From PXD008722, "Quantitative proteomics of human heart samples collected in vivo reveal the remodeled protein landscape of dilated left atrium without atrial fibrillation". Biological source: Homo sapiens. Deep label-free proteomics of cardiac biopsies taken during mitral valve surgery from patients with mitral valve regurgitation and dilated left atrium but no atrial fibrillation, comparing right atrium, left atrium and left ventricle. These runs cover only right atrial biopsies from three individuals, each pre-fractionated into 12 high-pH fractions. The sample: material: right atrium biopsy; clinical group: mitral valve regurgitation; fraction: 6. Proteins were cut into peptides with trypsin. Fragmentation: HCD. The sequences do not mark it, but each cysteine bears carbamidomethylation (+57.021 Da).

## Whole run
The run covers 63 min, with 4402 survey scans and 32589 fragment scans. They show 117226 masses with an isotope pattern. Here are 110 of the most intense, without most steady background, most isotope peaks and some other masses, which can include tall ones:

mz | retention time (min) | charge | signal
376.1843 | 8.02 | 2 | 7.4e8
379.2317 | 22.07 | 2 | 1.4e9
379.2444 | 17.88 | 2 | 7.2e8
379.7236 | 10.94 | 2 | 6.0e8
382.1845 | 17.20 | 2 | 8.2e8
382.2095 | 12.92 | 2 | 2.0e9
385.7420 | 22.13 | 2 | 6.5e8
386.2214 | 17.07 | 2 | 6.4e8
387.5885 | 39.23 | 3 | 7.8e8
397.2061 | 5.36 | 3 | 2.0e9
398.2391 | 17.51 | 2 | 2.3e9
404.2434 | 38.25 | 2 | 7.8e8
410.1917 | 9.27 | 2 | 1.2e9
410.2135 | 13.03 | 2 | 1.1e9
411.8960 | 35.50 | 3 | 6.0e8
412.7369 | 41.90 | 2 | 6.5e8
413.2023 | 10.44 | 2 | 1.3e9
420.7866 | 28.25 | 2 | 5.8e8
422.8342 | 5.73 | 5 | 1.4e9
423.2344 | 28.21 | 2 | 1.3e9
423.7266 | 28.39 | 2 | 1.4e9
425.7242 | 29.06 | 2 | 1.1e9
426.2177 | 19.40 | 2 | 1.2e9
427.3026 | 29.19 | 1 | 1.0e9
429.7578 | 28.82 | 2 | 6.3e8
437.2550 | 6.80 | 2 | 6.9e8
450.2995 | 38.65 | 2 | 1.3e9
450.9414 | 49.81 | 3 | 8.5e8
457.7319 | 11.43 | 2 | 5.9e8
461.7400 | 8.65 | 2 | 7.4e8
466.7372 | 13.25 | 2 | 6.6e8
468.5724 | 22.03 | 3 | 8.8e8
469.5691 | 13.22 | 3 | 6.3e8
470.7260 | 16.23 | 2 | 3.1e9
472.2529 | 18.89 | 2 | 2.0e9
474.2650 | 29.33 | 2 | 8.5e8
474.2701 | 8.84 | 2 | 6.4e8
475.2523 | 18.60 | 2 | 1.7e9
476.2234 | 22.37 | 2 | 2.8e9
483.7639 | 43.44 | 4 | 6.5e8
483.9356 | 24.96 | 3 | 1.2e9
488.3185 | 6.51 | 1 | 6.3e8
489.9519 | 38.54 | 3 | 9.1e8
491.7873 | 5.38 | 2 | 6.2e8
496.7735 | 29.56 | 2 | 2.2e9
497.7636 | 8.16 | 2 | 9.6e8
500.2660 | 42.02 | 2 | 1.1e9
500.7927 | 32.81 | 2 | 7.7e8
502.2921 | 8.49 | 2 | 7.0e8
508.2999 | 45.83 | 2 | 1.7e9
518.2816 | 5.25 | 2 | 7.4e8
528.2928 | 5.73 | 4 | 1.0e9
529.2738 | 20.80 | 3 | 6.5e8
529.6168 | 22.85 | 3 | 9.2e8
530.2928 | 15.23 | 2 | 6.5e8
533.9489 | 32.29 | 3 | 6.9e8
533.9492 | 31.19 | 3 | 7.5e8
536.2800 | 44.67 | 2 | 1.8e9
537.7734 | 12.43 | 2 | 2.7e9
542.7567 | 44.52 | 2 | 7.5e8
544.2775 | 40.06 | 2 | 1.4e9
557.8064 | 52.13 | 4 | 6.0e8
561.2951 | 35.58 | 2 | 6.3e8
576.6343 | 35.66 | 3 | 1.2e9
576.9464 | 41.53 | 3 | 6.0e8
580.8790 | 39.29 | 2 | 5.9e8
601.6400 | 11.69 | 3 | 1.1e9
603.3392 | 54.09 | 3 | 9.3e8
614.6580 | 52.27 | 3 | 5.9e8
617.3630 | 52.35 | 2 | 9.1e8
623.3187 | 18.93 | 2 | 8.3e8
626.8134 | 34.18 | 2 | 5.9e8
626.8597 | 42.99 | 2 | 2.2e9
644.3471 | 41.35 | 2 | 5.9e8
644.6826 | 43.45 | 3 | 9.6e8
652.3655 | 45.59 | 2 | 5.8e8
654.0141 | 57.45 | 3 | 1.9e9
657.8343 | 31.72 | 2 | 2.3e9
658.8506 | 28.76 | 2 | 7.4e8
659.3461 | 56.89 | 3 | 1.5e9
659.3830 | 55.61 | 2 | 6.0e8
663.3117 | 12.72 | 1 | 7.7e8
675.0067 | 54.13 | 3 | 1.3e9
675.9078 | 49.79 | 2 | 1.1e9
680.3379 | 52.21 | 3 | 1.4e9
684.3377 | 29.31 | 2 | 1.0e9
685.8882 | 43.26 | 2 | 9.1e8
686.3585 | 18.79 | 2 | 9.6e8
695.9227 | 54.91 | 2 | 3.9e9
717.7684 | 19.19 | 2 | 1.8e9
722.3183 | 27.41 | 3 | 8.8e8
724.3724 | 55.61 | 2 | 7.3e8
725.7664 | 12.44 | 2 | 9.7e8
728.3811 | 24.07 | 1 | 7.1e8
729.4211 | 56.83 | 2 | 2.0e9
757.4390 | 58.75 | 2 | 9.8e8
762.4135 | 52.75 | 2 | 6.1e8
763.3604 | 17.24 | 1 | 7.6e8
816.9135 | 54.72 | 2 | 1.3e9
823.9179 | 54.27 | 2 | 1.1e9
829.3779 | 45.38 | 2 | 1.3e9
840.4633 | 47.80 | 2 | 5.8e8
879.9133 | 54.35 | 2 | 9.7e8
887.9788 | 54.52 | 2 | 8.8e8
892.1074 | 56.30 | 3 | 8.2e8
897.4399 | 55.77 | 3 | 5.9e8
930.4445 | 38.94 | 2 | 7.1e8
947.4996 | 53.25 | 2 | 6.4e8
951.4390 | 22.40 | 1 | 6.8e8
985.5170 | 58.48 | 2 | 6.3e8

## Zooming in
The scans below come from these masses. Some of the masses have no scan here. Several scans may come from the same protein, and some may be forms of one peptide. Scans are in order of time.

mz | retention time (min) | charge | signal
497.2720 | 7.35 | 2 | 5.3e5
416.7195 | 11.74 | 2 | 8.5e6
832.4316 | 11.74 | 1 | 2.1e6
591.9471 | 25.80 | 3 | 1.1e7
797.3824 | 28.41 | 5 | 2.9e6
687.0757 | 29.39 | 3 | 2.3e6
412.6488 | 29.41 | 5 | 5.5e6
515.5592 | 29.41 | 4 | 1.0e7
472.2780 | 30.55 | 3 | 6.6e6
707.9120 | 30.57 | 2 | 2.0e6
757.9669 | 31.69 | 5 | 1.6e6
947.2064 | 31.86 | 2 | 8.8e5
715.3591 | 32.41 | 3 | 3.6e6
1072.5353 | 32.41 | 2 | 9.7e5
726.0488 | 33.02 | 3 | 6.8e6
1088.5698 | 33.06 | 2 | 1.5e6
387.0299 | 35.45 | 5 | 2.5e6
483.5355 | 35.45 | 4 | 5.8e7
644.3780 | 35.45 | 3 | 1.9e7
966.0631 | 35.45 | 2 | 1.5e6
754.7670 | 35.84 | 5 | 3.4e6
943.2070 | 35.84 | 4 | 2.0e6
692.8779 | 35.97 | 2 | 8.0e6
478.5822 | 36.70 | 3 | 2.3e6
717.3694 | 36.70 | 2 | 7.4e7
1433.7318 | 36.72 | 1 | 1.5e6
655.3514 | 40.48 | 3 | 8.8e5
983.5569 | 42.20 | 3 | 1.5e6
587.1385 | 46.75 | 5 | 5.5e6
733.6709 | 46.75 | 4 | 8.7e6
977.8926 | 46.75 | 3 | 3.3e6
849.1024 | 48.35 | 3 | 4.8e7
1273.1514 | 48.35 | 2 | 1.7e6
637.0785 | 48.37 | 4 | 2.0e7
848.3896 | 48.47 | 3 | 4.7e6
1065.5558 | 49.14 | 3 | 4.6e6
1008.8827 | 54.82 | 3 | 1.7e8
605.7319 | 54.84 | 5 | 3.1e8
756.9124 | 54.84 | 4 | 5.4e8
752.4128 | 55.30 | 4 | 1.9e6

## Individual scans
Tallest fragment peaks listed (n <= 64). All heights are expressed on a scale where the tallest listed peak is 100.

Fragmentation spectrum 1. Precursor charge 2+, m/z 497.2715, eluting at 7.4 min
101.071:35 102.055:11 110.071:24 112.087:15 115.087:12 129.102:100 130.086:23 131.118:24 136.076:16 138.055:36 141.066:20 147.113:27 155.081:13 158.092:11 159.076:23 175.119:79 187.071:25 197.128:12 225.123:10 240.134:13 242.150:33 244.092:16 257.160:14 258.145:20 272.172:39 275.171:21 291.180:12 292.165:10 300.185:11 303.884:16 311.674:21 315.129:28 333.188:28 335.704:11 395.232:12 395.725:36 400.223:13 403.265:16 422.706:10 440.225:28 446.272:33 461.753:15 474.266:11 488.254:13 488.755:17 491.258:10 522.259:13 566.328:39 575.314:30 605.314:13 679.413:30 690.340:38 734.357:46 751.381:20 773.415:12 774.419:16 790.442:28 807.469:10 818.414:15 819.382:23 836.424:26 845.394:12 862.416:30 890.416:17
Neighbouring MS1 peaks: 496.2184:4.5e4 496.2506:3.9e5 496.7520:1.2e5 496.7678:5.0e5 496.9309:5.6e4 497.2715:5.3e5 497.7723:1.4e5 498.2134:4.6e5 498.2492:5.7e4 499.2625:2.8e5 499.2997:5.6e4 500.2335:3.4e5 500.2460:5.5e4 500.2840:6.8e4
Plausible peptides:
* ADQLYKQK [0.99]
Interpreted peaks:
y1+ 147.11
y2+ 275.17
y3+ 403.27
y4+ 566.33
y5+ 679.41
y6+ 807.47
y7++ 461.75
b2+ 187.07
b3+ 315.13
y1-H2O+ 129.10
y1-NH3+ 130.09
y2-H2O+ 257.16
y2-NH3+ 258.15
y6-NH3+ 790.44
y6-NH3++ 395.73
a2+ 159.08
precursor-NH3++ 488.76
immonium Q 101.07
immonium Y 136.08

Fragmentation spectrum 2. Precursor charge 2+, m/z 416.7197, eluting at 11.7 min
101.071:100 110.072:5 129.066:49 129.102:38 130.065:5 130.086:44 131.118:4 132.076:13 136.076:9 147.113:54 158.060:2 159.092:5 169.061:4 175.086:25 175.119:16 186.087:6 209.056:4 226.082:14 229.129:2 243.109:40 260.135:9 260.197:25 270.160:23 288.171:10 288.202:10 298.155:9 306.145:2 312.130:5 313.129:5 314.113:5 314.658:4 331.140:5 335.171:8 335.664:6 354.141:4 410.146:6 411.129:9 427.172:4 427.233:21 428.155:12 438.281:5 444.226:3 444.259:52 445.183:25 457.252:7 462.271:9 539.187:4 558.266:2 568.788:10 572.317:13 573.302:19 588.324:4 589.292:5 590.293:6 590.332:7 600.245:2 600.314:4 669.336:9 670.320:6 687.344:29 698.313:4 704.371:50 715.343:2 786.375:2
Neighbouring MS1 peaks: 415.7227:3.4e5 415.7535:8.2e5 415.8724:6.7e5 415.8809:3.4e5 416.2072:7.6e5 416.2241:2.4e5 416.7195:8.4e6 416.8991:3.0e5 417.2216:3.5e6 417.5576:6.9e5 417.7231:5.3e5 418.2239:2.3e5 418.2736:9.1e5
Plausible peptides:
* GANQW[Oxidation]IK [0.90]
Interpreted peaks:
y1+ 147.11
y2+ 260.20
y3+ 462.27
y4+ 590.33
y5+ 704.37
b2+ 129.07
b3+ 243.11
y1-H2O+ 129.10
y1-NH3+ 130.09
y3-H2O+ 444.26
y4-H2O+ 572.32
y4-NH3+ 573.30
y5-NH3+ 687.34
b3-NH3+ 226.08
b4-NH3+ 354.14
a2+ 101.07
internal AN 186.09
internal QW[Oxidation] 331.14
internal QW[Oxidation]I 444.23
internal NQW[Oxidation] 445.18
internal NQW[Oxidation]I 558.27
immonium W 159.09

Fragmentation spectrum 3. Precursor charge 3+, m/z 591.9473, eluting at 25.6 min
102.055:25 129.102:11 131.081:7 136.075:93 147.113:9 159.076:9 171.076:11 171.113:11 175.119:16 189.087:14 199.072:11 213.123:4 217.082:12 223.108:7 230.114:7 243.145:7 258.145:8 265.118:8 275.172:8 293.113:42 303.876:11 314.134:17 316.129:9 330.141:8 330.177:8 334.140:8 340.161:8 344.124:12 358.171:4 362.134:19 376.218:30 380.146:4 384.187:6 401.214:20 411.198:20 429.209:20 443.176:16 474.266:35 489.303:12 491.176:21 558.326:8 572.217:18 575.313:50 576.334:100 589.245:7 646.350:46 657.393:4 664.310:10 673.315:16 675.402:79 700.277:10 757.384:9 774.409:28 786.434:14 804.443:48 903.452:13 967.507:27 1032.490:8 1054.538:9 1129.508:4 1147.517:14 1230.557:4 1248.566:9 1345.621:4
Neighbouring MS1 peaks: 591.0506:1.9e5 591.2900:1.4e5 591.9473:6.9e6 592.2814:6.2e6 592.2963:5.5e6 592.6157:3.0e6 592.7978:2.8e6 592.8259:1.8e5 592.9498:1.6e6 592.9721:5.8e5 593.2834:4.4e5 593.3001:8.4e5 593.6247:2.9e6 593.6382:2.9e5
Plausible peptides: no reliable match

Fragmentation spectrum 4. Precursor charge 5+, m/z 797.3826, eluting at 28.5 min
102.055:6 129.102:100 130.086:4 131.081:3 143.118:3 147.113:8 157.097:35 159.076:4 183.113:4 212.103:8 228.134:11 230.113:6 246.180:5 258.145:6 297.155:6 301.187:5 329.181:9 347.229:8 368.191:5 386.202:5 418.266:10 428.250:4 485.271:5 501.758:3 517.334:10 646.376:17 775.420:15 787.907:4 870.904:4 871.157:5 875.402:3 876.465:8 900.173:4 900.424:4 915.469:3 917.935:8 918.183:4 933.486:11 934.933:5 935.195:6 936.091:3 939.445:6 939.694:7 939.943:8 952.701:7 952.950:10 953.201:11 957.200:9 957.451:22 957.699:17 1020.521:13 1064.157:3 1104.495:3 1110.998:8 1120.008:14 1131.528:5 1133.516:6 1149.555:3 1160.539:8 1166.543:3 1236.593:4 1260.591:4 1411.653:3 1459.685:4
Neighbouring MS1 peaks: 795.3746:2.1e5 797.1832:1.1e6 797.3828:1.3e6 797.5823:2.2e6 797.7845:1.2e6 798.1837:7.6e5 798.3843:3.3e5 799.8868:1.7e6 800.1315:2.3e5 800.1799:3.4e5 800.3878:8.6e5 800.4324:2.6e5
Plausible peptides: unidentified

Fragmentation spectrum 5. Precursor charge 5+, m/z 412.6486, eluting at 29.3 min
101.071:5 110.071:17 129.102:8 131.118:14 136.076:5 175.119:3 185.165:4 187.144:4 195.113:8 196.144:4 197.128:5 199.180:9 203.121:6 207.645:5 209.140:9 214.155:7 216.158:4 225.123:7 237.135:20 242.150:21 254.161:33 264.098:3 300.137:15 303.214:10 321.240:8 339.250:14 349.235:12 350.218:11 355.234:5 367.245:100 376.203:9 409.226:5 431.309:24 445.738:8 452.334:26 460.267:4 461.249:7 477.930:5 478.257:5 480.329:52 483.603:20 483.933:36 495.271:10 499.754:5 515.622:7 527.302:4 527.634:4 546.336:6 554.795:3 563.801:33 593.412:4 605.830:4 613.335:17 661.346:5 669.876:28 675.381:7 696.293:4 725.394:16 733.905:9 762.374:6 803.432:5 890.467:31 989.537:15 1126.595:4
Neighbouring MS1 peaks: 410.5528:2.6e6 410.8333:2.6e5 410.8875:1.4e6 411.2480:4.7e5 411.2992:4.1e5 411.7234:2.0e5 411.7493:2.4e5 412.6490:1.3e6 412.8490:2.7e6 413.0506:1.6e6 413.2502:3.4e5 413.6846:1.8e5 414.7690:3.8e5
Plausible peptides:
* RPLILQLVHVSQEDKRK [0.99]
Interpreted peaks:
y2+ 303.21
y3+ 431.31
y3++ 216.16
y4+ 546.34
y5+ 675.38
y6+ 803.43
y7+ 890.47
y7++ 445.74
y8+ 989.54
y8++ 495.27
y9+ 1126.60
y9++ 563.80
y9+++ 376.20
y10++ 613.34
y10+++ 409.23
y11++ 669.88
y12++ 733.91
y13+++ 527.30
b2+ 254.16
b3+ 367.25
b4+ 480.33
b5+ 593.41
y1-H2O+ 129.10
y3-NH3++ 207.65
y9-H2O++ 554.80
y12-NH3++ 725.39
b2-NH3+ 237.14
b3-H2O+ 349.24
b3-NH3+ 350.22
b3-H2O++ 175.12
a3+ 339.25
a4+ 452.33
internal LQ-CO 214.16
internal LQ 242.15
internal ILQ 355.23
immonium Q 101.07
immonium H 110.07
y13+++ M+1 527.63

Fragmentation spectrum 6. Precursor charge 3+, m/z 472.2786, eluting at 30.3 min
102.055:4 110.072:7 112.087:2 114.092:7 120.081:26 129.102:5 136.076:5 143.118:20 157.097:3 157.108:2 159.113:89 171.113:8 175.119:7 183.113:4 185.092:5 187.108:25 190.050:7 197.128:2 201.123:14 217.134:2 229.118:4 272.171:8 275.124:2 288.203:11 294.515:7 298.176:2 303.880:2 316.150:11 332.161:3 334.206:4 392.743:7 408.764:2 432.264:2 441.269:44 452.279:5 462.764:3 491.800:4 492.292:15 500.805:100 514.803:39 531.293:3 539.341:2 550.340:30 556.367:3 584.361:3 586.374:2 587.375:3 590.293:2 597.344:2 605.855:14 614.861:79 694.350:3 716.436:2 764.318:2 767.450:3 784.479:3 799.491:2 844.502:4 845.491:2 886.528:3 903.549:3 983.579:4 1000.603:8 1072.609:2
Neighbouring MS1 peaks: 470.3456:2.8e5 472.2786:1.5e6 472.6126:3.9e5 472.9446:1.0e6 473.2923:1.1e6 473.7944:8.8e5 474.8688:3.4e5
Plausible peptides:
* SVEVPSFLKRPR [0.99]
Interpreted peaks:
y1+ 175.12
y2+ 272.17
y4+ 556.37
y6++ 408.76
y7+ 903.55
y7++ 452.28
y8+ 1000.60
y8++ 500.81
y9++ 550.34
y10++ 614.86
b2+ 187.11
b3+ 316.15
y1-H2O+ 157.11
y4-NH3+ 539.34
y6-NH3+ 799.49
y7-NH3+ 886.53
y8-NH3+ 983.58
y8-H2O++ 491.80
y8-NH3++ 492.29
y10-H2O++ 605.86
a2+ 159.11
internal PS-CO 157.10
internal PS 185.09
internal VP 197.13
internal VE-CO 201.12
internal VE 229.12
internal PSF 332.16
immonium E 102.06
immonium R-NH3 112.09
immonium F 120.08

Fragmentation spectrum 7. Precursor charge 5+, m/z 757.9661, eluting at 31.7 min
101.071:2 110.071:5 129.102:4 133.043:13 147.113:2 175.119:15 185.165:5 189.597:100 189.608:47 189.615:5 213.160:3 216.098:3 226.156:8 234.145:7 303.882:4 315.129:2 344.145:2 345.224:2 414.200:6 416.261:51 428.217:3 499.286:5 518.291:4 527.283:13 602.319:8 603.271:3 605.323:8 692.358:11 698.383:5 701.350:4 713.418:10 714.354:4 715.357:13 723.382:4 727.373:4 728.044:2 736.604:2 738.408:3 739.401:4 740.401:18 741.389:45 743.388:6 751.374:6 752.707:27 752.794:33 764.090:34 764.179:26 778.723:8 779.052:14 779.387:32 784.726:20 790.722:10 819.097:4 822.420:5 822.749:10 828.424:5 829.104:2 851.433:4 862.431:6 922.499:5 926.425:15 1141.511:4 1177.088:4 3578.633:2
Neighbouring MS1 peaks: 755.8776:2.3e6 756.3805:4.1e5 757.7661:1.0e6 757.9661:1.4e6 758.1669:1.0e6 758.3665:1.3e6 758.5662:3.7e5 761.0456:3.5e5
Plausible peptides:
* IVTHSLSPSPKPFTSSFHGSSSTICSQM[Oxidation]SSSGNLSK isolated at M+2 [0.90]
Interpreted peaks:
y1+ 147.11
y2+ 234.15
y5+ 518.29
y6+ 605.32
y7+ 692.36
y8+ 779.39
y9+ 926.43
y11+ 1141.51
b2+ 213.16
b7+ 738.41
b9+ 922.50
b15+++ 527.28
b21+++ 728.04
b23+++ 790.72
b24+++ 828.42
y1-H2O+ 129.10
y9-CH4SO+ 862.43
b23-NH3++ 1177.09
a2+ 185.17
immonium Q 101.07
immonium H 110.07
immonium C(cam) 133.04

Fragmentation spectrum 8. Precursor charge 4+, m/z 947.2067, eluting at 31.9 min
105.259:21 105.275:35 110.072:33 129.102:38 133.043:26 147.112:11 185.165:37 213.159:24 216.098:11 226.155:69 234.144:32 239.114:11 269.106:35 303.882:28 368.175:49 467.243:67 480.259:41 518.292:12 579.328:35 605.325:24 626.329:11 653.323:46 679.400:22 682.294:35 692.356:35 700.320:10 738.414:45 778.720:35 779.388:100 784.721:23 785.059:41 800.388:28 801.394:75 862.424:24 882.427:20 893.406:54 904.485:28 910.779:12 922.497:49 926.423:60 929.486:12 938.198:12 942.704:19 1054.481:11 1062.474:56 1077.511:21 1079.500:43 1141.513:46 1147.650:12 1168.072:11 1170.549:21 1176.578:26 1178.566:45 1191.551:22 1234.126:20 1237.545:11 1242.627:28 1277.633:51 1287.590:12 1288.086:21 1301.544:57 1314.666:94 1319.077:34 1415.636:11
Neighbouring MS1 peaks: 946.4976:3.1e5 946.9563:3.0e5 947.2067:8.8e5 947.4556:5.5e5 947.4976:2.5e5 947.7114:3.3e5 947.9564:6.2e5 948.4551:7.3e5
Plausible peptides:
* IVTHSLSPSPKPFTSSFHGSSSTICSQM[Oxidation]SSSGNLSK isolated at M+2 [0.90]
Interpreted peaks:
y1+ 147.11
y2+ 234.14
y5+ 518.29
y6+ 605.33
y7+ 692.36
y8+ 779.39
y9+ 926.42
y10+ 1054.48
y11+ 1141.51
y12+ 1301.54
y25++ 1319.08
b2+ 213.16
b7+ 738.41
b9+ 922.50
b11+ 1147.65
b26+++ 910.78
y1-H2O+ 129.10
y9-CH4SO+ 862.42
y11-CH4SO+ 1077.51
y12-CH4SO+ 1237.55
b9-H2O+ 904.49
b23-H2O++ 1176.58
a2+ 185.17
immonium H 110.07
immonium C(cam) 133.04

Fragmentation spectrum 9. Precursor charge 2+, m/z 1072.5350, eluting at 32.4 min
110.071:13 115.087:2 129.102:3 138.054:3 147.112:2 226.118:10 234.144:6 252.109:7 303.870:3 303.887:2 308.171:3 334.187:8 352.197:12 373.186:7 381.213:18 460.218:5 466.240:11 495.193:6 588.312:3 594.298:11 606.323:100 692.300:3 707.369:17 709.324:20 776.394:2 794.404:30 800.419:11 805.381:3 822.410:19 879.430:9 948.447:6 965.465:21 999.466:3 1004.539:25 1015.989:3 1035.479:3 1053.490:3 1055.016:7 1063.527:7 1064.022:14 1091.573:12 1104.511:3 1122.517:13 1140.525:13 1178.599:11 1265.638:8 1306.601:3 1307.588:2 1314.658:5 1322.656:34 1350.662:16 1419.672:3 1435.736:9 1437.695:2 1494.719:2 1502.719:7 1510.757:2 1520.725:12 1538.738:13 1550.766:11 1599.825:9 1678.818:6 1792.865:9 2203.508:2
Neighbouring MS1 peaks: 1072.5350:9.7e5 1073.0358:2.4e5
Plausible peptides:
* LTHNQDLGSSSPISTPQFSK [0.99]
Interpreted peaks:
y1+ 147.11
y2+ 234.14
y3+ 381.21
y5+ 606.32
y6+ 707.37
y7+ 794.40
y9+ 1004.54
y10+ 1091.57
y11+ 1178.60
y12+ 1265.64
y13+ 1322.66
y14+ 1435.74
y15+ 1550.77
y16+ 1678.82
y17+ 1792.87
y18++ 965.47
y19++ 1015.99
b3+ 352.20
b4+ 466.24
b5+ 594.30
b6+ 709.32
b7+ 822.41
b8+ 879.43
b10+ 1053.49
b11+ 1140.53
b13+ 1350.66
b14+ 1437.70
b15+ 1538.74
y1-H2O+ 129.10
y5-H2O+ 588.31
y7-H2O+ 776.39
b3-H2O+ 334.19
b6-NH3+ 692.30
b7-NH3+ 805.38
b9-H2O+ 948.45
b10-H2O+ 1035.48
b11-H2O+ 1122.52
b14-H2O+ 1419.67
b15-H2O+ 1520.73
precursor-H2O++ 1063.53
precursor-NH3++ 1064.02
internal PQ 226.12
internal HN 252.11
internal PQF 373.19
internal PQFS 460.22
internal HNQD 495.19
immonium H 110.07

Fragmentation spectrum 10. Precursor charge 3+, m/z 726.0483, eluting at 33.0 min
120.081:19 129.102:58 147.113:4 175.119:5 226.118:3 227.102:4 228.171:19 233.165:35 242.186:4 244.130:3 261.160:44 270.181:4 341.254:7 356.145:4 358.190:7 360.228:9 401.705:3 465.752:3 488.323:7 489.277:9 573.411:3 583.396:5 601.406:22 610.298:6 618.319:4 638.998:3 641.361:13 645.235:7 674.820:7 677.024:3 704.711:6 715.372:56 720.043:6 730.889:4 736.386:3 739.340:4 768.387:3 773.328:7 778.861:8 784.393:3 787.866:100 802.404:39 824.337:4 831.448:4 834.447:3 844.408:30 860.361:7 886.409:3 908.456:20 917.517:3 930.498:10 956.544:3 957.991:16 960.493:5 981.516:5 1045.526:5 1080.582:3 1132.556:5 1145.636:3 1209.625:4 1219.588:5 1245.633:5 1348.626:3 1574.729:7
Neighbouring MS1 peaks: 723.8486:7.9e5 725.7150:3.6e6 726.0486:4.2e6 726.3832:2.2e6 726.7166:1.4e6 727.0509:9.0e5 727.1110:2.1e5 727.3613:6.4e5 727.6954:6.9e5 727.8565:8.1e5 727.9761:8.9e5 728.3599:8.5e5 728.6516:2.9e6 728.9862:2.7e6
Plausible peptides:
* FLVKIPEESSDKSPETVNR isolated at M+1 [0.99]
Interpreted peaks:
y1+ 175.12
y4+ 489.28
y5+ 618.32
y6+ 715.37
y6++ 358.19
y7+ 802.40
y7++ 401.71
y8+ 930.50
y8++ 465.75
y9+ 1045.53
y10+ 1132.56
y11+ 1219.59
y11++ 610.30
y12+ 1348.63
y12++ 674.82
y13++ 739.34
y14+ 1574.73
y14++ 787.87
y15++ 844.41
y16++ 908.46
y17++ 957.99
y17+++ 639.00
b2+ 261.16
b3+ 360.23
b4+ 488.32
b5+ 601.41
b8+ 956.54
b11+ 1245.63
b13++ 730.89
y7-H2O+ 784.39
y14-H2O++ 778.86
b5-H2O+ 583.40
a2+ 233.17
a5+ 573.41
precursor-NH3+++ 720.04
internal PE 227.10
internal VK 228.17
internal KI 242.19
internal DK 244.13
internal LVK 341.25
internal PEE 356.15
internal PEESSD 645.24
immonium F 120.08

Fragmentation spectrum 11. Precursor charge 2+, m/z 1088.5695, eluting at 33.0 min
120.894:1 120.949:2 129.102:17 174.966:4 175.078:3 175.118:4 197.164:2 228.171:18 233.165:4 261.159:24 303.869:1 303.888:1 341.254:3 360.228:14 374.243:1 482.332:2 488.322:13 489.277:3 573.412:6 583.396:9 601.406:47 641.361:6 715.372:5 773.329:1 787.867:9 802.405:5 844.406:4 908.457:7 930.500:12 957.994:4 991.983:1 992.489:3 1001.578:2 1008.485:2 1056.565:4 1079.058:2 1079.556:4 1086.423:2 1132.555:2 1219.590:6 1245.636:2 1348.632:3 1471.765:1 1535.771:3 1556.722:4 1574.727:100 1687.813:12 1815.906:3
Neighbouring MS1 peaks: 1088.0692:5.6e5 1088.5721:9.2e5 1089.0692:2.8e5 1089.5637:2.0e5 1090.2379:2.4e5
Plausible peptides:
* FLVKIPEESSDKSPETVNR isolated at M+1 [0.99]
Interpreted peaks:
y1+ 175.12
y4+ 489.28
y6+ 715.37
y7+ 802.41
y8+ 930.50
y10+ 1132.56
y11+ 1219.59
y12+ 1348.63
y14+ 1574.73
y14++ 787.87
y15+ 1687.81
y15++ 844.41
y16+ 1815.91
y16++ 908.46
y17++ 957.99
b2+ 261.16
b3+ 360.23
b4+ 488.32
b5+ 601.41
b11+ 1245.64
y14-H2O+ 1556.72
b5-H2O+ 583.40
b18-NH3++ 992.49
a2+ 233.17
a5+ 573.41
precursor-H2O++ 1079.06
precursor-NH3++ 1079.56
internal VK 228.17
internal LVK 341.25

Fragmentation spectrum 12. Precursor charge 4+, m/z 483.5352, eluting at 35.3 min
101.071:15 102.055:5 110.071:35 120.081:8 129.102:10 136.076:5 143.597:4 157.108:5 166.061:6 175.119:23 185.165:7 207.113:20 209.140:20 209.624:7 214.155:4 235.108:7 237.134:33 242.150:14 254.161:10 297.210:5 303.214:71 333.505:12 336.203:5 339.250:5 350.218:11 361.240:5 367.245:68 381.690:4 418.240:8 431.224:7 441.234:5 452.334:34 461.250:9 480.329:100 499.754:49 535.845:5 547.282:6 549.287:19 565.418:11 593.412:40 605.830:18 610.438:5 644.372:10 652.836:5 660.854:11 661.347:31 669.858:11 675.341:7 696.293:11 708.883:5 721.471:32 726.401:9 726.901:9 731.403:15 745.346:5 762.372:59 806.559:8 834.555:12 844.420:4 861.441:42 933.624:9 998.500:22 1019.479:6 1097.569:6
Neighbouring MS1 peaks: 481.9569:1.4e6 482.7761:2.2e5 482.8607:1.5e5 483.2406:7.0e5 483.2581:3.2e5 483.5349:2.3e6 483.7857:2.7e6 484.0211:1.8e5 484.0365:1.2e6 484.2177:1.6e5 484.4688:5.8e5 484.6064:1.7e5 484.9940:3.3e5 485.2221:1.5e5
Relative to scan 5, this peptide measures about 128.09 Da lighter. Recurring here: that scan's b2+, b3+, b4+ and b5+. Moved by the same mass: scan 5's y2+ to 175.12 (y1+ here), y3+ to 303.21 (y2+ here), y4+ to 418.24 (y3+ here), y5+ to 547.28 (y4+ here), y6+ to 675.34 (y5+ here).
Plausible peptides:
* RPLILQLVHVSQEDKR [0.99]
Interpreted peaks:
y1+ 175.12
y2+ 303.21
y3+ 418.24
y3++ 209.62
y4+ 547.28
y5+ 675.34
y6+ 762.37
y6++ 381.69
y7+ 861.44
y7++ 431.22
y8+ 998.50
y8++ 499.75
y8+++ 333.51
y9+ 1097.57
y9++ 549.29
y10++ 605.83
y11++ 669.86
y12++ 726.40
b2+ 254.16
b3+ 367.25
b4+ 480.33
b5+ 593.41
b5++ 297.21
b6+ 721.47
b6++ 361.24
b7+ 834.56
b8+ 933.62
b9++ 535.85
y1-H2O+ 157.11
y2-NH3++ 143.60
y6-NH3+ 745.35
y7-NH3+ 844.42
y11-H2O++ 660.85
y11-NH3++ 661.35
b2-NH3+ 237.13
b3-NH3+ 350.22
a3+ 339.25
a4+ 452.33
a5+ 565.42
a7+ 806.56
precursor+++ 644.37
internal LQ-CO 214.16
internal LQ 242.15
internal VHV 336.20
immonium Q 101.07
immonium E 102.06
immonium H 110.07
y12++ M+1 726.90

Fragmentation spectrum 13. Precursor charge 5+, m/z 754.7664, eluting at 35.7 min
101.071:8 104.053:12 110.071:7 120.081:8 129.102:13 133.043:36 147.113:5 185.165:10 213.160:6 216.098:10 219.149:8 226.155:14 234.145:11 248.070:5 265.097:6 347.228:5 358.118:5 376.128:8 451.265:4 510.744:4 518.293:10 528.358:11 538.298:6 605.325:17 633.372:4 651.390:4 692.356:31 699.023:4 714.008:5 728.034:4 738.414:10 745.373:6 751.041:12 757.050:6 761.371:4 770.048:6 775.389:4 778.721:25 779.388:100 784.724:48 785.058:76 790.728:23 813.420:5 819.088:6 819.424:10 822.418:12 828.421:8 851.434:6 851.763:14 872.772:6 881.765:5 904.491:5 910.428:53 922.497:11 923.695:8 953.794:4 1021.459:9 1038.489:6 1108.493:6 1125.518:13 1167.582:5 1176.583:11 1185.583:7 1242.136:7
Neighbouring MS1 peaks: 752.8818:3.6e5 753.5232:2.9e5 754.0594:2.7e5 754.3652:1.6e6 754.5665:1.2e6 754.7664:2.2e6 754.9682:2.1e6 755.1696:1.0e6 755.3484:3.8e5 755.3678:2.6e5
Plausible peptides:
* IVTHSLSPSPKPFTSSFHGSSSTICSQMSSSGNLSK isolated at M+2 [0.99]
Interpreted peaks:
y1+ 147.11
y2+ 234.15
y3+ 347.23
y5+ 518.29
y6+ 605.33
y7+ 692.36
y8+ 779.39
y9+ 910.43
y10+ 1038.49
y11+ 1125.52
b2+ 213.16
b4+ 451.27
b5+ 538.30
b7+ 738.41
b9+ 922.50
b20+++ 699.02
b21+++ 728.03
b22+++ 757.05
b23++ 1185.58
b23+++ 790.73
b24++ 1242.14
b24+++ 828.42
b25+++ 881.77
y1-H2O+ 129.10
y8-H2O+ 761.37
y10-NH3+ 1021.46
y10-H2O++ 510.74
y11-NH3+ 1108.49
b6-H2O+ 633.37
b9-H2O+ 904.49
b23-H2O++ 1176.58
a2+ 185.17
internal SQ 216.10
internal PK 226.16
internal CS 248.07
internal CSQ-H2O 358.12
internal CSQ 376.13
immonium Q 101.07
immonium M 104.05
immonium H 110.07
immonium F 120.08
immonium C(cam) 133.04

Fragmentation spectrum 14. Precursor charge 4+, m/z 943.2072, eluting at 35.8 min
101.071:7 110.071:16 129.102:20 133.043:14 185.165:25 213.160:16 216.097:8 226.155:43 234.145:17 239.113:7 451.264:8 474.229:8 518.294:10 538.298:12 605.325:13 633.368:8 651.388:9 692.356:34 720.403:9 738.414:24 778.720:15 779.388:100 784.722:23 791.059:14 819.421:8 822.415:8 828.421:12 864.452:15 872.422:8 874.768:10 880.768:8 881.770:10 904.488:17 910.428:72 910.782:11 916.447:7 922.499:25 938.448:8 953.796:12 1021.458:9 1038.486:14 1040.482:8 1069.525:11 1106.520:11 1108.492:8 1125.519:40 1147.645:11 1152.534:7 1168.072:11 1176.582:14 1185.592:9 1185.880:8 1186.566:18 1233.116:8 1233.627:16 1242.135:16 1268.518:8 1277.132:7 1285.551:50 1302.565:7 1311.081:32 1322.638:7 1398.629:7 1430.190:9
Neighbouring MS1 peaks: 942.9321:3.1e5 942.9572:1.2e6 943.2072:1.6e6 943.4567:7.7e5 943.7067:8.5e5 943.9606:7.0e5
Plausible peptides:
* IVTHSLSPSPKPFTSSFHGSSSTICSQMSSSGNLSK isolated at M+2 [0.90]
Interpreted peaks:
y2+ 234.15
y5+ 518.29
y6+ 605.33
y7+ 692.36
y8+ 779.39
y9+ 910.43
y10+ 1038.49
y11+ 1125.52
y12+ 1285.55
y13+ 1398.63
y25++ 1311.08
y32+++ 1106.52
y34+++ 1185.88
b2+ 213.16
b4+ 451.26
b5+ 538.30
b6+ 651.39
b7+ 738.41
b9+ 922.50
b11+ 1147.65
b23++ 1185.59
b24++ 1242.14
b24+++ 828.42
b25+++ 881.77
b26+++ 910.78
y1-H2O+ 129.10
y10-NH3+ 1021.46
y11-NH3+ 1108.49
y12-NH3+ 1268.52
y25-NH3++ 1302.57
b6-H2O+ 633.37
b7-H2O+ 720.40
b9-H2O+ 904.49
b23-H2O++ 1176.58
b24-H2O++ 1233.12
b24-NH3++ 1233.63
a2+ 185.17
precursor-NH3++++ 938.45
internal SQ 216.10
internal PK 226.16
internal TH 239.11
immonium Q 101.07
immonium H 110.07
immonium C(cam) 133.04

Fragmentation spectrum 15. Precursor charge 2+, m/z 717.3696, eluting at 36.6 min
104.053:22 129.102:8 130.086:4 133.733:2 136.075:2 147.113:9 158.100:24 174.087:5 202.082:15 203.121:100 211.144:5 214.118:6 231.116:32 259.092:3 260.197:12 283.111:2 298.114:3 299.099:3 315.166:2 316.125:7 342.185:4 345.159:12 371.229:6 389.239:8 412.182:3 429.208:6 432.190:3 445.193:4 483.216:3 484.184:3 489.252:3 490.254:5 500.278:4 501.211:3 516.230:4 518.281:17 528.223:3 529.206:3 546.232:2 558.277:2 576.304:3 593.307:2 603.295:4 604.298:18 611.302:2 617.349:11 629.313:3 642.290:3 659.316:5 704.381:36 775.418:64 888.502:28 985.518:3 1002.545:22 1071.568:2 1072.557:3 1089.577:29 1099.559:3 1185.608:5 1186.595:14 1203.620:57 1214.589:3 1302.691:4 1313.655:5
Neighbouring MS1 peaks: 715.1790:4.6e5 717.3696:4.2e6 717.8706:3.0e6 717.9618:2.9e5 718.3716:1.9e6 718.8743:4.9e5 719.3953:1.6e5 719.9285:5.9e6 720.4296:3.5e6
Plausible peptides:
* MVNSNLASVEELK [0.99]
Interpreted peaks:
y1+ 147.11
y2+ 260.20
y3+ 389.24
y4+ 518.28
y5+ 617.35
y6+ 704.38
y7+ 775.42
y8+ 888.50
y9+ 1002.55
y10+ 1089.58
y11+ 1203.62
y12+ 1302.69
b2+ 231.12
b3+ 345.16
b4+ 432.19
b5+ 546.23
b6+ 659.32
y1-H2O+ 129.10
y1-NH3+ 130.09
y3-H2O+ 371.23
y9-NH3+ 985.52
y10-H2O+ 1071.57
y10-NH3+ 1072.56
y11-H2O+ 1185.61
y11-NH3+ 1186.60
y11-H2O++ 593.31
b5-H2O+ 528.22
b5-NH3+ 529.21
b6-NH3+ 642.29
a2+ 203.12
internal NS-CO 174.09
internal NS 202.08
internal VN 214.12
internal EE 259.09
internal NSN-H2O 298.11
internal SNL 315.17
internal NSN 316.13
internal NSNL 429.21
internal SVEE 445.19
immonium M 104.05

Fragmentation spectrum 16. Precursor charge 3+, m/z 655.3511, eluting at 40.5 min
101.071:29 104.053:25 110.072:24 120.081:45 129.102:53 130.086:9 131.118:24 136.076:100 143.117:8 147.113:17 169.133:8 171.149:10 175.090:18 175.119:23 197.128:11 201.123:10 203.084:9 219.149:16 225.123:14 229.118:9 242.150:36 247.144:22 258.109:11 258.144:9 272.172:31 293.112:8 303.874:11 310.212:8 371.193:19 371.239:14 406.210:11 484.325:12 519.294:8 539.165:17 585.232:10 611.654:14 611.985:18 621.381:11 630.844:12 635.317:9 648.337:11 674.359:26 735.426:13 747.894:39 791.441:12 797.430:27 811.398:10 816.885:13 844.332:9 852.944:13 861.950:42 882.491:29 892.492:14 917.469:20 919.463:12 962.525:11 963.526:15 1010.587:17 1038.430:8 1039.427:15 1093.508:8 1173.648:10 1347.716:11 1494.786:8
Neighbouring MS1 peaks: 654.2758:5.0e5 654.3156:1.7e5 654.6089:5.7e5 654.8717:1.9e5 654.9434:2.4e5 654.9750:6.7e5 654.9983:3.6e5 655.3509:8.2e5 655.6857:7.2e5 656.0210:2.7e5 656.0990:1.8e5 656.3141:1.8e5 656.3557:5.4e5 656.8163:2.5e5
Plausible peptides:
* IQEVFSSYKFNHLVPR [0.99]
Interpreted peaks:
y1+ 175.12
y2+ 272.17
y3+ 371.24
y4+ 484.33
y5+ 621.38
y6+ 735.43
y7+ 882.49
y8+ 1010.59
y9+ 1173.65
y10++ 630.84
y11+ 1347.72
y11++ 674.36
y12+ 1494.79
y12++ 747.89
y13++ 797.43
y14++ 861.95
b2+ 242.15
b3+ 371.19
y14-H2O++ 852.94
y15-NH3++ 917.47
b2-NH3+ 225.12
internal VP-CO 169.13
internal VP 197.13
internal EV-CO 201.12
internal VF-CO 219.15
internal EV 229.12
internal VF 247.14
internal QE 258.11
internal LVP 310.21
immonium Q 101.07
immonium H 110.07
immonium F 120.08
immonium Y 136.08

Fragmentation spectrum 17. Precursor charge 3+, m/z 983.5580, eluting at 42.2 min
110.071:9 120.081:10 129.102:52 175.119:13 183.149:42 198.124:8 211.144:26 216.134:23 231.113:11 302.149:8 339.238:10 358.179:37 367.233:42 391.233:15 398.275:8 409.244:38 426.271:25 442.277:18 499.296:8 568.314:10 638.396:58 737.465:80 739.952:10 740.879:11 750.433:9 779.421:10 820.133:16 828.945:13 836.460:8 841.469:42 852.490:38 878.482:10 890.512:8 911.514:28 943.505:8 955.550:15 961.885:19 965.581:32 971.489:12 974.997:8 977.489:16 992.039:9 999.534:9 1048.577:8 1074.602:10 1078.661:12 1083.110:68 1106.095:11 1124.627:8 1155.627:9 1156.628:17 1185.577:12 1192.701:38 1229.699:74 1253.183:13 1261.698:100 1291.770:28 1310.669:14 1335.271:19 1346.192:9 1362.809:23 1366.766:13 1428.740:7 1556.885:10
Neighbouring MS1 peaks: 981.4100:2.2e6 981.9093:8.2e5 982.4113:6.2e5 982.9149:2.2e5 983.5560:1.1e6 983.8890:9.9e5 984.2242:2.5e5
Plausible peptides:
* SKPIPIM[Oxidation]PASPQKGHAVNLLDVPVPVAR isolated at M+1 [0.98]
Interpreted peaks:
y1+ 175.12
y4+ 442.28
y6+ 638.40
y7+ 737.47
y8+ 852.49
y9+ 965.58
y10+ 1078.66
y11+ 1192.70
y12+ 1291.77
y13+ 1362.81
y14++ 750.43
y15+ 1556.89
y18++ 955.55
y21++ 1083.11
y22++ 1156.63
y24++ 1261.70
y26++ 1366.77
y26+++ 911.51
b2+ 216.13
b4+ 426.27
b11++ 568.31
b16++ 828.95
b17++ 878.48
b19++ 992.04
b20++ 1048.58
b21++ 1106.10
b22++ 1155.63
y21-NH3++ 1074.60
y22-CH4SO++ 1124.63
y24-CH4SO++ 1229.70
y24-NH3++ 1253.18
b2-H2O+ 198.12
b4-NH3+ 409.24
a4+ 398.28
precursor-CH4SO+++ 961.89
internal PI-CO 183.15
internal PI 211.14
internal KPI 339.24
internal PIM[Oxidation] 358.18
internal VPVA 367.23
immonium H 110.07

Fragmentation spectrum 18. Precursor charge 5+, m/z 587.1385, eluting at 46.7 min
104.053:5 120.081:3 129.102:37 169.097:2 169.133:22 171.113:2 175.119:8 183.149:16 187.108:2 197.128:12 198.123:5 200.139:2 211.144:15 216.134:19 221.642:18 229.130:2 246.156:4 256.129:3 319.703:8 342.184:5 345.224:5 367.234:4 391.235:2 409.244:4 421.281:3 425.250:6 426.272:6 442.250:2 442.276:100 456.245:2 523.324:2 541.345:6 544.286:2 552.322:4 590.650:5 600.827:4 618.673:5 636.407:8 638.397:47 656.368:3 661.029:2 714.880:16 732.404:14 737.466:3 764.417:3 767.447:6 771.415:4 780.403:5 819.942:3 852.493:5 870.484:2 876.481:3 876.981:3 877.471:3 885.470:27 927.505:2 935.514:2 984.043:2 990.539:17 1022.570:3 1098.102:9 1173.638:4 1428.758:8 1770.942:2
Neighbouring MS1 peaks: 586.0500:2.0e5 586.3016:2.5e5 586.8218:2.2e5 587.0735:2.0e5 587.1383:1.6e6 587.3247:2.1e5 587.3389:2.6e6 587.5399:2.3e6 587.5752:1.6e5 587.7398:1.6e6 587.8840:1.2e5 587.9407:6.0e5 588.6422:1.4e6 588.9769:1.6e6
Plausible peptides:
* SKPIPIMPASPQKGHAVNLLDVPVPVAR [0.99]
Interpreted peaks:
y1+ 175.12
y2+ 246.16
y3+ 345.22
y4+ 442.28
y4++ 221.64
y5+ 541.35
y6+ 638.40
y6++ 319.70
y7+ 737.47
y8+ 852.49
b2+ 216.13
b4+ 426.27
b5+ 523.32
b6+ 636.41
b7+ 767.45
b10+ 1022.57
b17++ 870.48
b18++ 927.51
b18+++ 618.67
b19++ 984.04
b19+++ 656.37
b21++ 1098.10
b21+++ 732.40
y2-NH3+ 229.13
y4-NH3+ 425.25
b2-H2O+ 198.12
b4-NH3+ 409.24
internal PA 169.10
internal VP-CO 169.13
internal AV 171.11
internal PI-CO 183.15
internal VP 197.13
internal PI 211.14
internal PAS 256.13
internal PIM 342.18
internal VPVA 367.23
internal PIPI 421.28
internal NLLD 456.25
internal PIPIM 552.32
immonium M 104.05

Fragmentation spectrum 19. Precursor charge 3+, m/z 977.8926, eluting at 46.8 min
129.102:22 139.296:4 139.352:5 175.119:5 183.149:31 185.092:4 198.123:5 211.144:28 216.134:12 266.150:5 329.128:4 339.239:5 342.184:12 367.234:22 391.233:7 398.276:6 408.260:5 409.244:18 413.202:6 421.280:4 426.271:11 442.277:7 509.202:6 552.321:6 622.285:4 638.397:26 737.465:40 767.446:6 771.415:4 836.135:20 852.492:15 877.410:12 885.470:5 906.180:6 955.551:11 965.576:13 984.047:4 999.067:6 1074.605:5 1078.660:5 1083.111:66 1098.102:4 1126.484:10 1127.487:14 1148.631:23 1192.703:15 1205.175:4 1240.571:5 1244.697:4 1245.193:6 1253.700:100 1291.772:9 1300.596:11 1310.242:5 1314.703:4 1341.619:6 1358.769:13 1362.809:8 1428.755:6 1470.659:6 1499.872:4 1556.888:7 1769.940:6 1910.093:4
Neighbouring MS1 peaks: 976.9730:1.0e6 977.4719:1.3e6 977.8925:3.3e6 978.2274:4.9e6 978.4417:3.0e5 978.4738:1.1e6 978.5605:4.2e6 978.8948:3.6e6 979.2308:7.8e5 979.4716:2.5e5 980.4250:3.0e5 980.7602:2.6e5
The same neutral mass as scan 18, at another charge and at about the same time. Shared peaks include scan 18's b7+, b19++, b21++, y1+, y4+, y6+, y7+ and y8+.
Plausible peptides:
* SKPIPIMPASPQKGHAVNLLDVPVPVAR [0.99]
Interpreted peaks:
y1+ 175.12
y4+ 442.28
y6+ 638.40
y7+ 737.47
y8+ 852.49
y9+ 965.58
y10+ 1078.66
y11+ 1192.70
y12+ 1291.77
y13+ 1362.81
y14+ 1499.87
y15+ 1556.89
y18+ 1910.09
y18++ 955.55
y19++ 999.07
y21++ 1083.11
y22++ 1148.63
y23++ 1205.18
y24++ 1253.70
y25++ 1310.24
y26++ 1358.77
y26+++ 906.18
b2+ 216.13
b4+ 426.27
b7+ 767.45
b19++ 984.05
b21++ 1098.10
y21-NH3++ 1074.61
y24-H2O++ 1244.70
y24-NH3++ 1245.19
b2-H2O+ 198.12
b4-H2O+ 408.26
b4-NH3+ 409.24
a4+ 398.28
internal PI-CO 183.15
internal SP 185.09
internal PI 211.14
internal KPI 339.24
internal PIM 342.18
internal VPVA 367.23
internal PIPI 421.28
internal PIPIM 552.32

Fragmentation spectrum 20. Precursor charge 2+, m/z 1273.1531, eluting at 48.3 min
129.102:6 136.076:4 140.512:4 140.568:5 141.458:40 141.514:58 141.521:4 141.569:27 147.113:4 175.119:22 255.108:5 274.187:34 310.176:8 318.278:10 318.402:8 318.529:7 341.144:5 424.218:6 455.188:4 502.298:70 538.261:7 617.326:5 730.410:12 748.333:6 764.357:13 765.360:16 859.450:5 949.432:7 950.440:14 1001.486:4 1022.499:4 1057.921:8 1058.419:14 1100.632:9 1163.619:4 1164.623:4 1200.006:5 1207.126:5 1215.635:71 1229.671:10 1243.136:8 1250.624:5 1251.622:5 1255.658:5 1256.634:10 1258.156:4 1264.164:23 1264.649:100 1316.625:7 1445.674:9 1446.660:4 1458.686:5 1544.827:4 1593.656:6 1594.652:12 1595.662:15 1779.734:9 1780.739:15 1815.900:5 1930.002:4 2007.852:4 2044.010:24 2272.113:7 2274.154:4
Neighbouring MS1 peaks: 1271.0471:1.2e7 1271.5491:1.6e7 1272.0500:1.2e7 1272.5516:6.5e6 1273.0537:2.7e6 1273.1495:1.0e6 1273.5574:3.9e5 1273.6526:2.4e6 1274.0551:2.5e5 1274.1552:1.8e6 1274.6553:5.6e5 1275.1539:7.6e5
Plausible peptides:
* DRMVNSNLASVEELKEIDVEVR [0.99]
Interpreted peaks:
y1+ 175.12
y2+ 274.19
y4+ 502.30
y5+ 617.33
y6+ 730.41
y7+ 859.45
y9+ 1100.63
y10+ 1229.67
y13+ 1544.83
y17+ 1930.00
y20+ 2274.15
y21++ 1215.64
b9+ 1001.49
b12+ 1316.63
b13+ 1445.67
b16+ 1815.90
b18+ 2044.01
b18++ 1022.50
b20+ 2272.11
y21-NH3++ 1207.13
b2-NH3+ 255.11

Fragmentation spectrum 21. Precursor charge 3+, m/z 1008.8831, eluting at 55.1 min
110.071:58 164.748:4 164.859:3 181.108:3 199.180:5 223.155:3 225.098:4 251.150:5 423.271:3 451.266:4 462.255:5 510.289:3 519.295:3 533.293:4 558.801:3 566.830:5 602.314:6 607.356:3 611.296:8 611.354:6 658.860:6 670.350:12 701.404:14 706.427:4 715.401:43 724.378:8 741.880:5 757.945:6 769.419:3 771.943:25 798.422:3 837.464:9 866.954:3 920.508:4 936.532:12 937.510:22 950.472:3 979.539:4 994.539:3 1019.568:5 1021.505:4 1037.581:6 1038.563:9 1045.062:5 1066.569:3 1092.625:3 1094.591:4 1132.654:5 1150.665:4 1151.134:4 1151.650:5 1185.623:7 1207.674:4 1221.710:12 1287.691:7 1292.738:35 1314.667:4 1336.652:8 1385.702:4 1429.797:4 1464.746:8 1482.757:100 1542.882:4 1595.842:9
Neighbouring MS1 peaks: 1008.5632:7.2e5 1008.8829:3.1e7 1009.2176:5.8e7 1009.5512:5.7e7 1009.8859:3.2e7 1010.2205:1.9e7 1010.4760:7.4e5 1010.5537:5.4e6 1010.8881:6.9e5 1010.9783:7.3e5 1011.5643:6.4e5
Plausible peptides:
* LLSHCLLVTLAAHLPAEFTPAVHASLDK [0.99]
Interpreted peaks:
y4+ 462.26
y5+ 533.29
y6+ 670.35
y7+ 769.42
y9+ 937.51
y10+ 1038.56
y11+ 1185.62
y12+ 1314.67
y13+ 1385.70
y14+ 1482.76
y14++ 741.88
y15+ 1595.84
y15++ 798.42
y16++ 866.95
y19++ 994.54
y20++ 1045.06
y21++ 1094.59
y22++ 1151.13
y23++ 1207.67
y24++ 1287.69
b4+ 451.27
b5+ 611.30
b6+ 724.38
b7+ 837.46
b8+ 936.53
b9+ 1037.58
b9++ 519.30
b10+ 1150.67
b11+ 1221.71
b11++ 611.35
b12+ 1292.74
b13+ 1429.80
b13++ 715.40
b14+ 1542.88
b14++ 771.94
b17++ 920.51
y14-H2O+ 1464.75
b9-H2O+ 1019.57
b9-H2O++ 510.29
b10-H2O+ 1132.65
b10-H2O++ 566.83
a2+ 199.18
a4+ 423.27
internal HL-CO 223.16
internal SH 225.10
internal HL 251.15
immonium H 110.07

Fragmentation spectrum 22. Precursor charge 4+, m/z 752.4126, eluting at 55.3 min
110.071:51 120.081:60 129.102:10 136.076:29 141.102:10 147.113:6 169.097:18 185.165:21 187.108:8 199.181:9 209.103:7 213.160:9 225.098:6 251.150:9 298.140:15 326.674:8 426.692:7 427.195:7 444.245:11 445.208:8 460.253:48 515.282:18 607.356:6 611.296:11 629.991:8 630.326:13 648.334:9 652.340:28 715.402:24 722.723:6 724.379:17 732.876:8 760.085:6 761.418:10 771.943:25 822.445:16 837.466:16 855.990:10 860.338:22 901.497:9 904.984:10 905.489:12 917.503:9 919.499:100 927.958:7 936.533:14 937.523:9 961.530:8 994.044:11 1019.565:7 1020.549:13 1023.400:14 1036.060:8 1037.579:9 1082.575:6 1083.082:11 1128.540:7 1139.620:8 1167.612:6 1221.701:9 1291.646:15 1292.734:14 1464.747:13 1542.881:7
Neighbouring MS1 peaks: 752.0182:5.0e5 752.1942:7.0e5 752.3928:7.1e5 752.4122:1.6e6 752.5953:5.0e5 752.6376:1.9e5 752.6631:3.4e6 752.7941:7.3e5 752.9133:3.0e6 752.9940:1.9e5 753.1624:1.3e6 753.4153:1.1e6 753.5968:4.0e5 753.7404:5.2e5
Compared with scan 21, this peptide measures about 18.01 Da lighter. Recurring here: that scan's b7+, b8+, b9+, b11+, b12+, b13++, b14+ and b14++. Moved by the same mass: that scan's y4+ to 444.25, y5+ to 515.28, y6+ to 652.34, y9+ to 919.50, y10+ to 1020.55.
Plausible peptides:
* LLSHCLLVTLAAHLPAEFTPAVHASLD[Dehydrated]K [0.80]
* LLSHCLLVTLAAHLPAEFTPAVHAS[Dehydrated]LDK [0.05]
The site of the modification is ambiguous.
Interpreted peaks for the first candidate:
y1+ 147.11
y4+ 444.25
y5+ 515.28
y6+ 652.34
y6++ 326.67
y8+ 822.45
y9+ 919.50
y9++ 460.25
y10+ 1020.55
y11+ 1167.61
y14+ 1464.75
y14++ 732.88
y20++ 1036.06
b5+ 611.30
b6+ 724.38
b7+ 837.47
b8+ 936.53
b9+ 1037.58
b11+ 1221.70
b12+ 1292.73
b13++ 715.40
b14+ 1542.88
b14++ 771.94
b16++ 855.99
b18++ 994.04
y1-H2O+ 129.10
b9-H2O+ 1019.57
a2+ 199.18
internal PA-CO 141.10
internal PA 169.10
internal LV-CO 185.17
internal AH 209.10
internal LV 213.16
internal SH 225.10
internal HL 251.15
internal PAE 298.14
internal PAEF 445.21
immonium H 110.07
immonium F 120.08

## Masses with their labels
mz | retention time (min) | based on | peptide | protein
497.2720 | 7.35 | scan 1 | ADQLYKQK | PDHA1 (or a close relative)
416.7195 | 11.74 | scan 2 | GANQW[Oxidation]IK | PDHA1
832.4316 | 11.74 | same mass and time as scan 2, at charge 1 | GANQW[Oxidation]IK | PDHA1
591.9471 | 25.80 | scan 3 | not assigned | -
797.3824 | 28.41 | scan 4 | not assigned | -
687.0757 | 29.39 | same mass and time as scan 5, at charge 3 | RPLILQLVHVSQEDKRK | DNM1L
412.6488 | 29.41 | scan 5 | RPLILQLVHVSQEDKRK | DNM1L
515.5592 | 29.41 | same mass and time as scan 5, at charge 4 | RPLILQLVHVSQEDKRK | DNM1L
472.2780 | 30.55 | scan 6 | SVEVPSFLKRPR | SORBS2
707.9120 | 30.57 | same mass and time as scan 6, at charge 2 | SVEVPSFLKRPR | SORBS2
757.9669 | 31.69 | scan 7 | IVTHSLSPSPKPFTSSFHGSSSTICSQM[Oxidation]SSSGNLSK isolated at M+2 | MLIP
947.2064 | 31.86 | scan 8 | IVTHSLSPSPKPFTSSFHGSSSTICSQM[Oxidation]SSSGNLSK isolated at M+2 | MLIP
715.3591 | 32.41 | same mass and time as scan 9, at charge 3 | LTHNQDLGSSSPISTPQFSK | SORBS2
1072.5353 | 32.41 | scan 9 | LTHNQDLGSSSPISTPQFSK | SORBS2
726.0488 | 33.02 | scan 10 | FLVKIPEESSDKSPETVNR isolated at M+1 | MLIP
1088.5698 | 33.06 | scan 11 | FLVKIPEESSDKSPETVNR isolated at M+1 | MLIP
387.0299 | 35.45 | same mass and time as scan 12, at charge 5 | RPLILQLVHVSQEDKR | DNM1L
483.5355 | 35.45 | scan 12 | RPLILQLVHVSQEDKR | DNM1L
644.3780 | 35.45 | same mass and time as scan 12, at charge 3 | RPLILQLVHVSQEDKR | DNM1L
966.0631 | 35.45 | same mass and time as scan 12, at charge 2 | RPLILQLVHVSQEDKR | DNM1L
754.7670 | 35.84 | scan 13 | IVTHSLSPSPKPFTSSFHGSSSTICSQMSSSGNLSK isolated at M+2 | MLIP
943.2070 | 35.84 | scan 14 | IVTHSLSPSPKPFTSSFHGSSSTICSQMSSSGNLSK isolated at M+2 | MLIP
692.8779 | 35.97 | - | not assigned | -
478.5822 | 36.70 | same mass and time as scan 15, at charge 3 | MVNSNLASVEELK | PDHA1
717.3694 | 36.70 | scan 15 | MVNSNLASVEELK | PDHA1
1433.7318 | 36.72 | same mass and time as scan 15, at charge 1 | MVNSNLASVEELK | PDHA1
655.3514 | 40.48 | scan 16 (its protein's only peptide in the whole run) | IQEVFSSYKFNHLVPR | FNTB (rests on one peptide)
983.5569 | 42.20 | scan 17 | SKPIPIM[Oxidation]PASPQKGHAVNLLDVPVPVAR isolated at M+1 | DNM1L
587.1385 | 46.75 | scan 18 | SKPIPIMPASPQKGHAVNLLDVPVPVAR | DNM1L
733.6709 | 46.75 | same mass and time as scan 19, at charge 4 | SKPIPIMPASPQKGHAVNLLDVPVPVAR | DNM1L
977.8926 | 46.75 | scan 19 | SKPIPIMPASPQKGHAVNLLDVPVPVAR | DNM1L
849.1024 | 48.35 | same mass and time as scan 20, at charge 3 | DRMVNSNLASVEELKEIDVEVR | PDHA1
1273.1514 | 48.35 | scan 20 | DRMVNSNLASVEELKEIDVEVR | PDHA1
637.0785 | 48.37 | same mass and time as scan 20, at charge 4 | DRMVNSNLASVEELKEIDVEVR | PDHA1
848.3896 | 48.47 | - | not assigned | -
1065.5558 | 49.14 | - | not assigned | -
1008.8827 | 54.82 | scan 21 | LLSHCLLVTLAAHLPAEFTPAVHASLDK | HBA1 (or a close relative)
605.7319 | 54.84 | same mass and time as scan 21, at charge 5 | LLSHCLLVTLAAHLPAEFTPAVHASLDK | HBA1 (or a close relative)
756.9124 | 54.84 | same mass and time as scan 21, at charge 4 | LLSHCLLVTLAAHLPAEFTPAVHASLDK | HBA1 (or a close relative)
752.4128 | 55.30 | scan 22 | LLSHCLLVTLAAHLPAEFTPAVHASLD[Dehydrated]K (site uncertain) | HBA1 (or a close relative)

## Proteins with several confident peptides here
- Scans 1, 2, 15 and 20: 4 peptides of Pyruvate dehydrogenase E1 component subunit alpha, somatic form, mitochondrial (PDHA1, P08559). These scans cover residues 78-85, 322-343 and 379-385 of its 390 residues. 1 of the peptides could also come from a close relative.
- Scans 5, 12, 17, 18 and 19: 3 peptides of Dynamin-1-like protein (DNM1L, O00429). These scans cover residues 61-77 and 607-634 of its 736 residues.
- Scans 6 and 9: 2 peptides of Isoform 10 of Sorbin and SH3 domain-containing protein 2 (SORBS2, O94875-10). These scans cover residues 68-99 of its 824 residues.
- Scans 7, 8, 10, 11, 13 and 14: 2 peptides of Muscular LMNA-interacting protein (MLIP, Q5VWP3). These scans cover residues 66-84 and 368-403 of its 993 residues.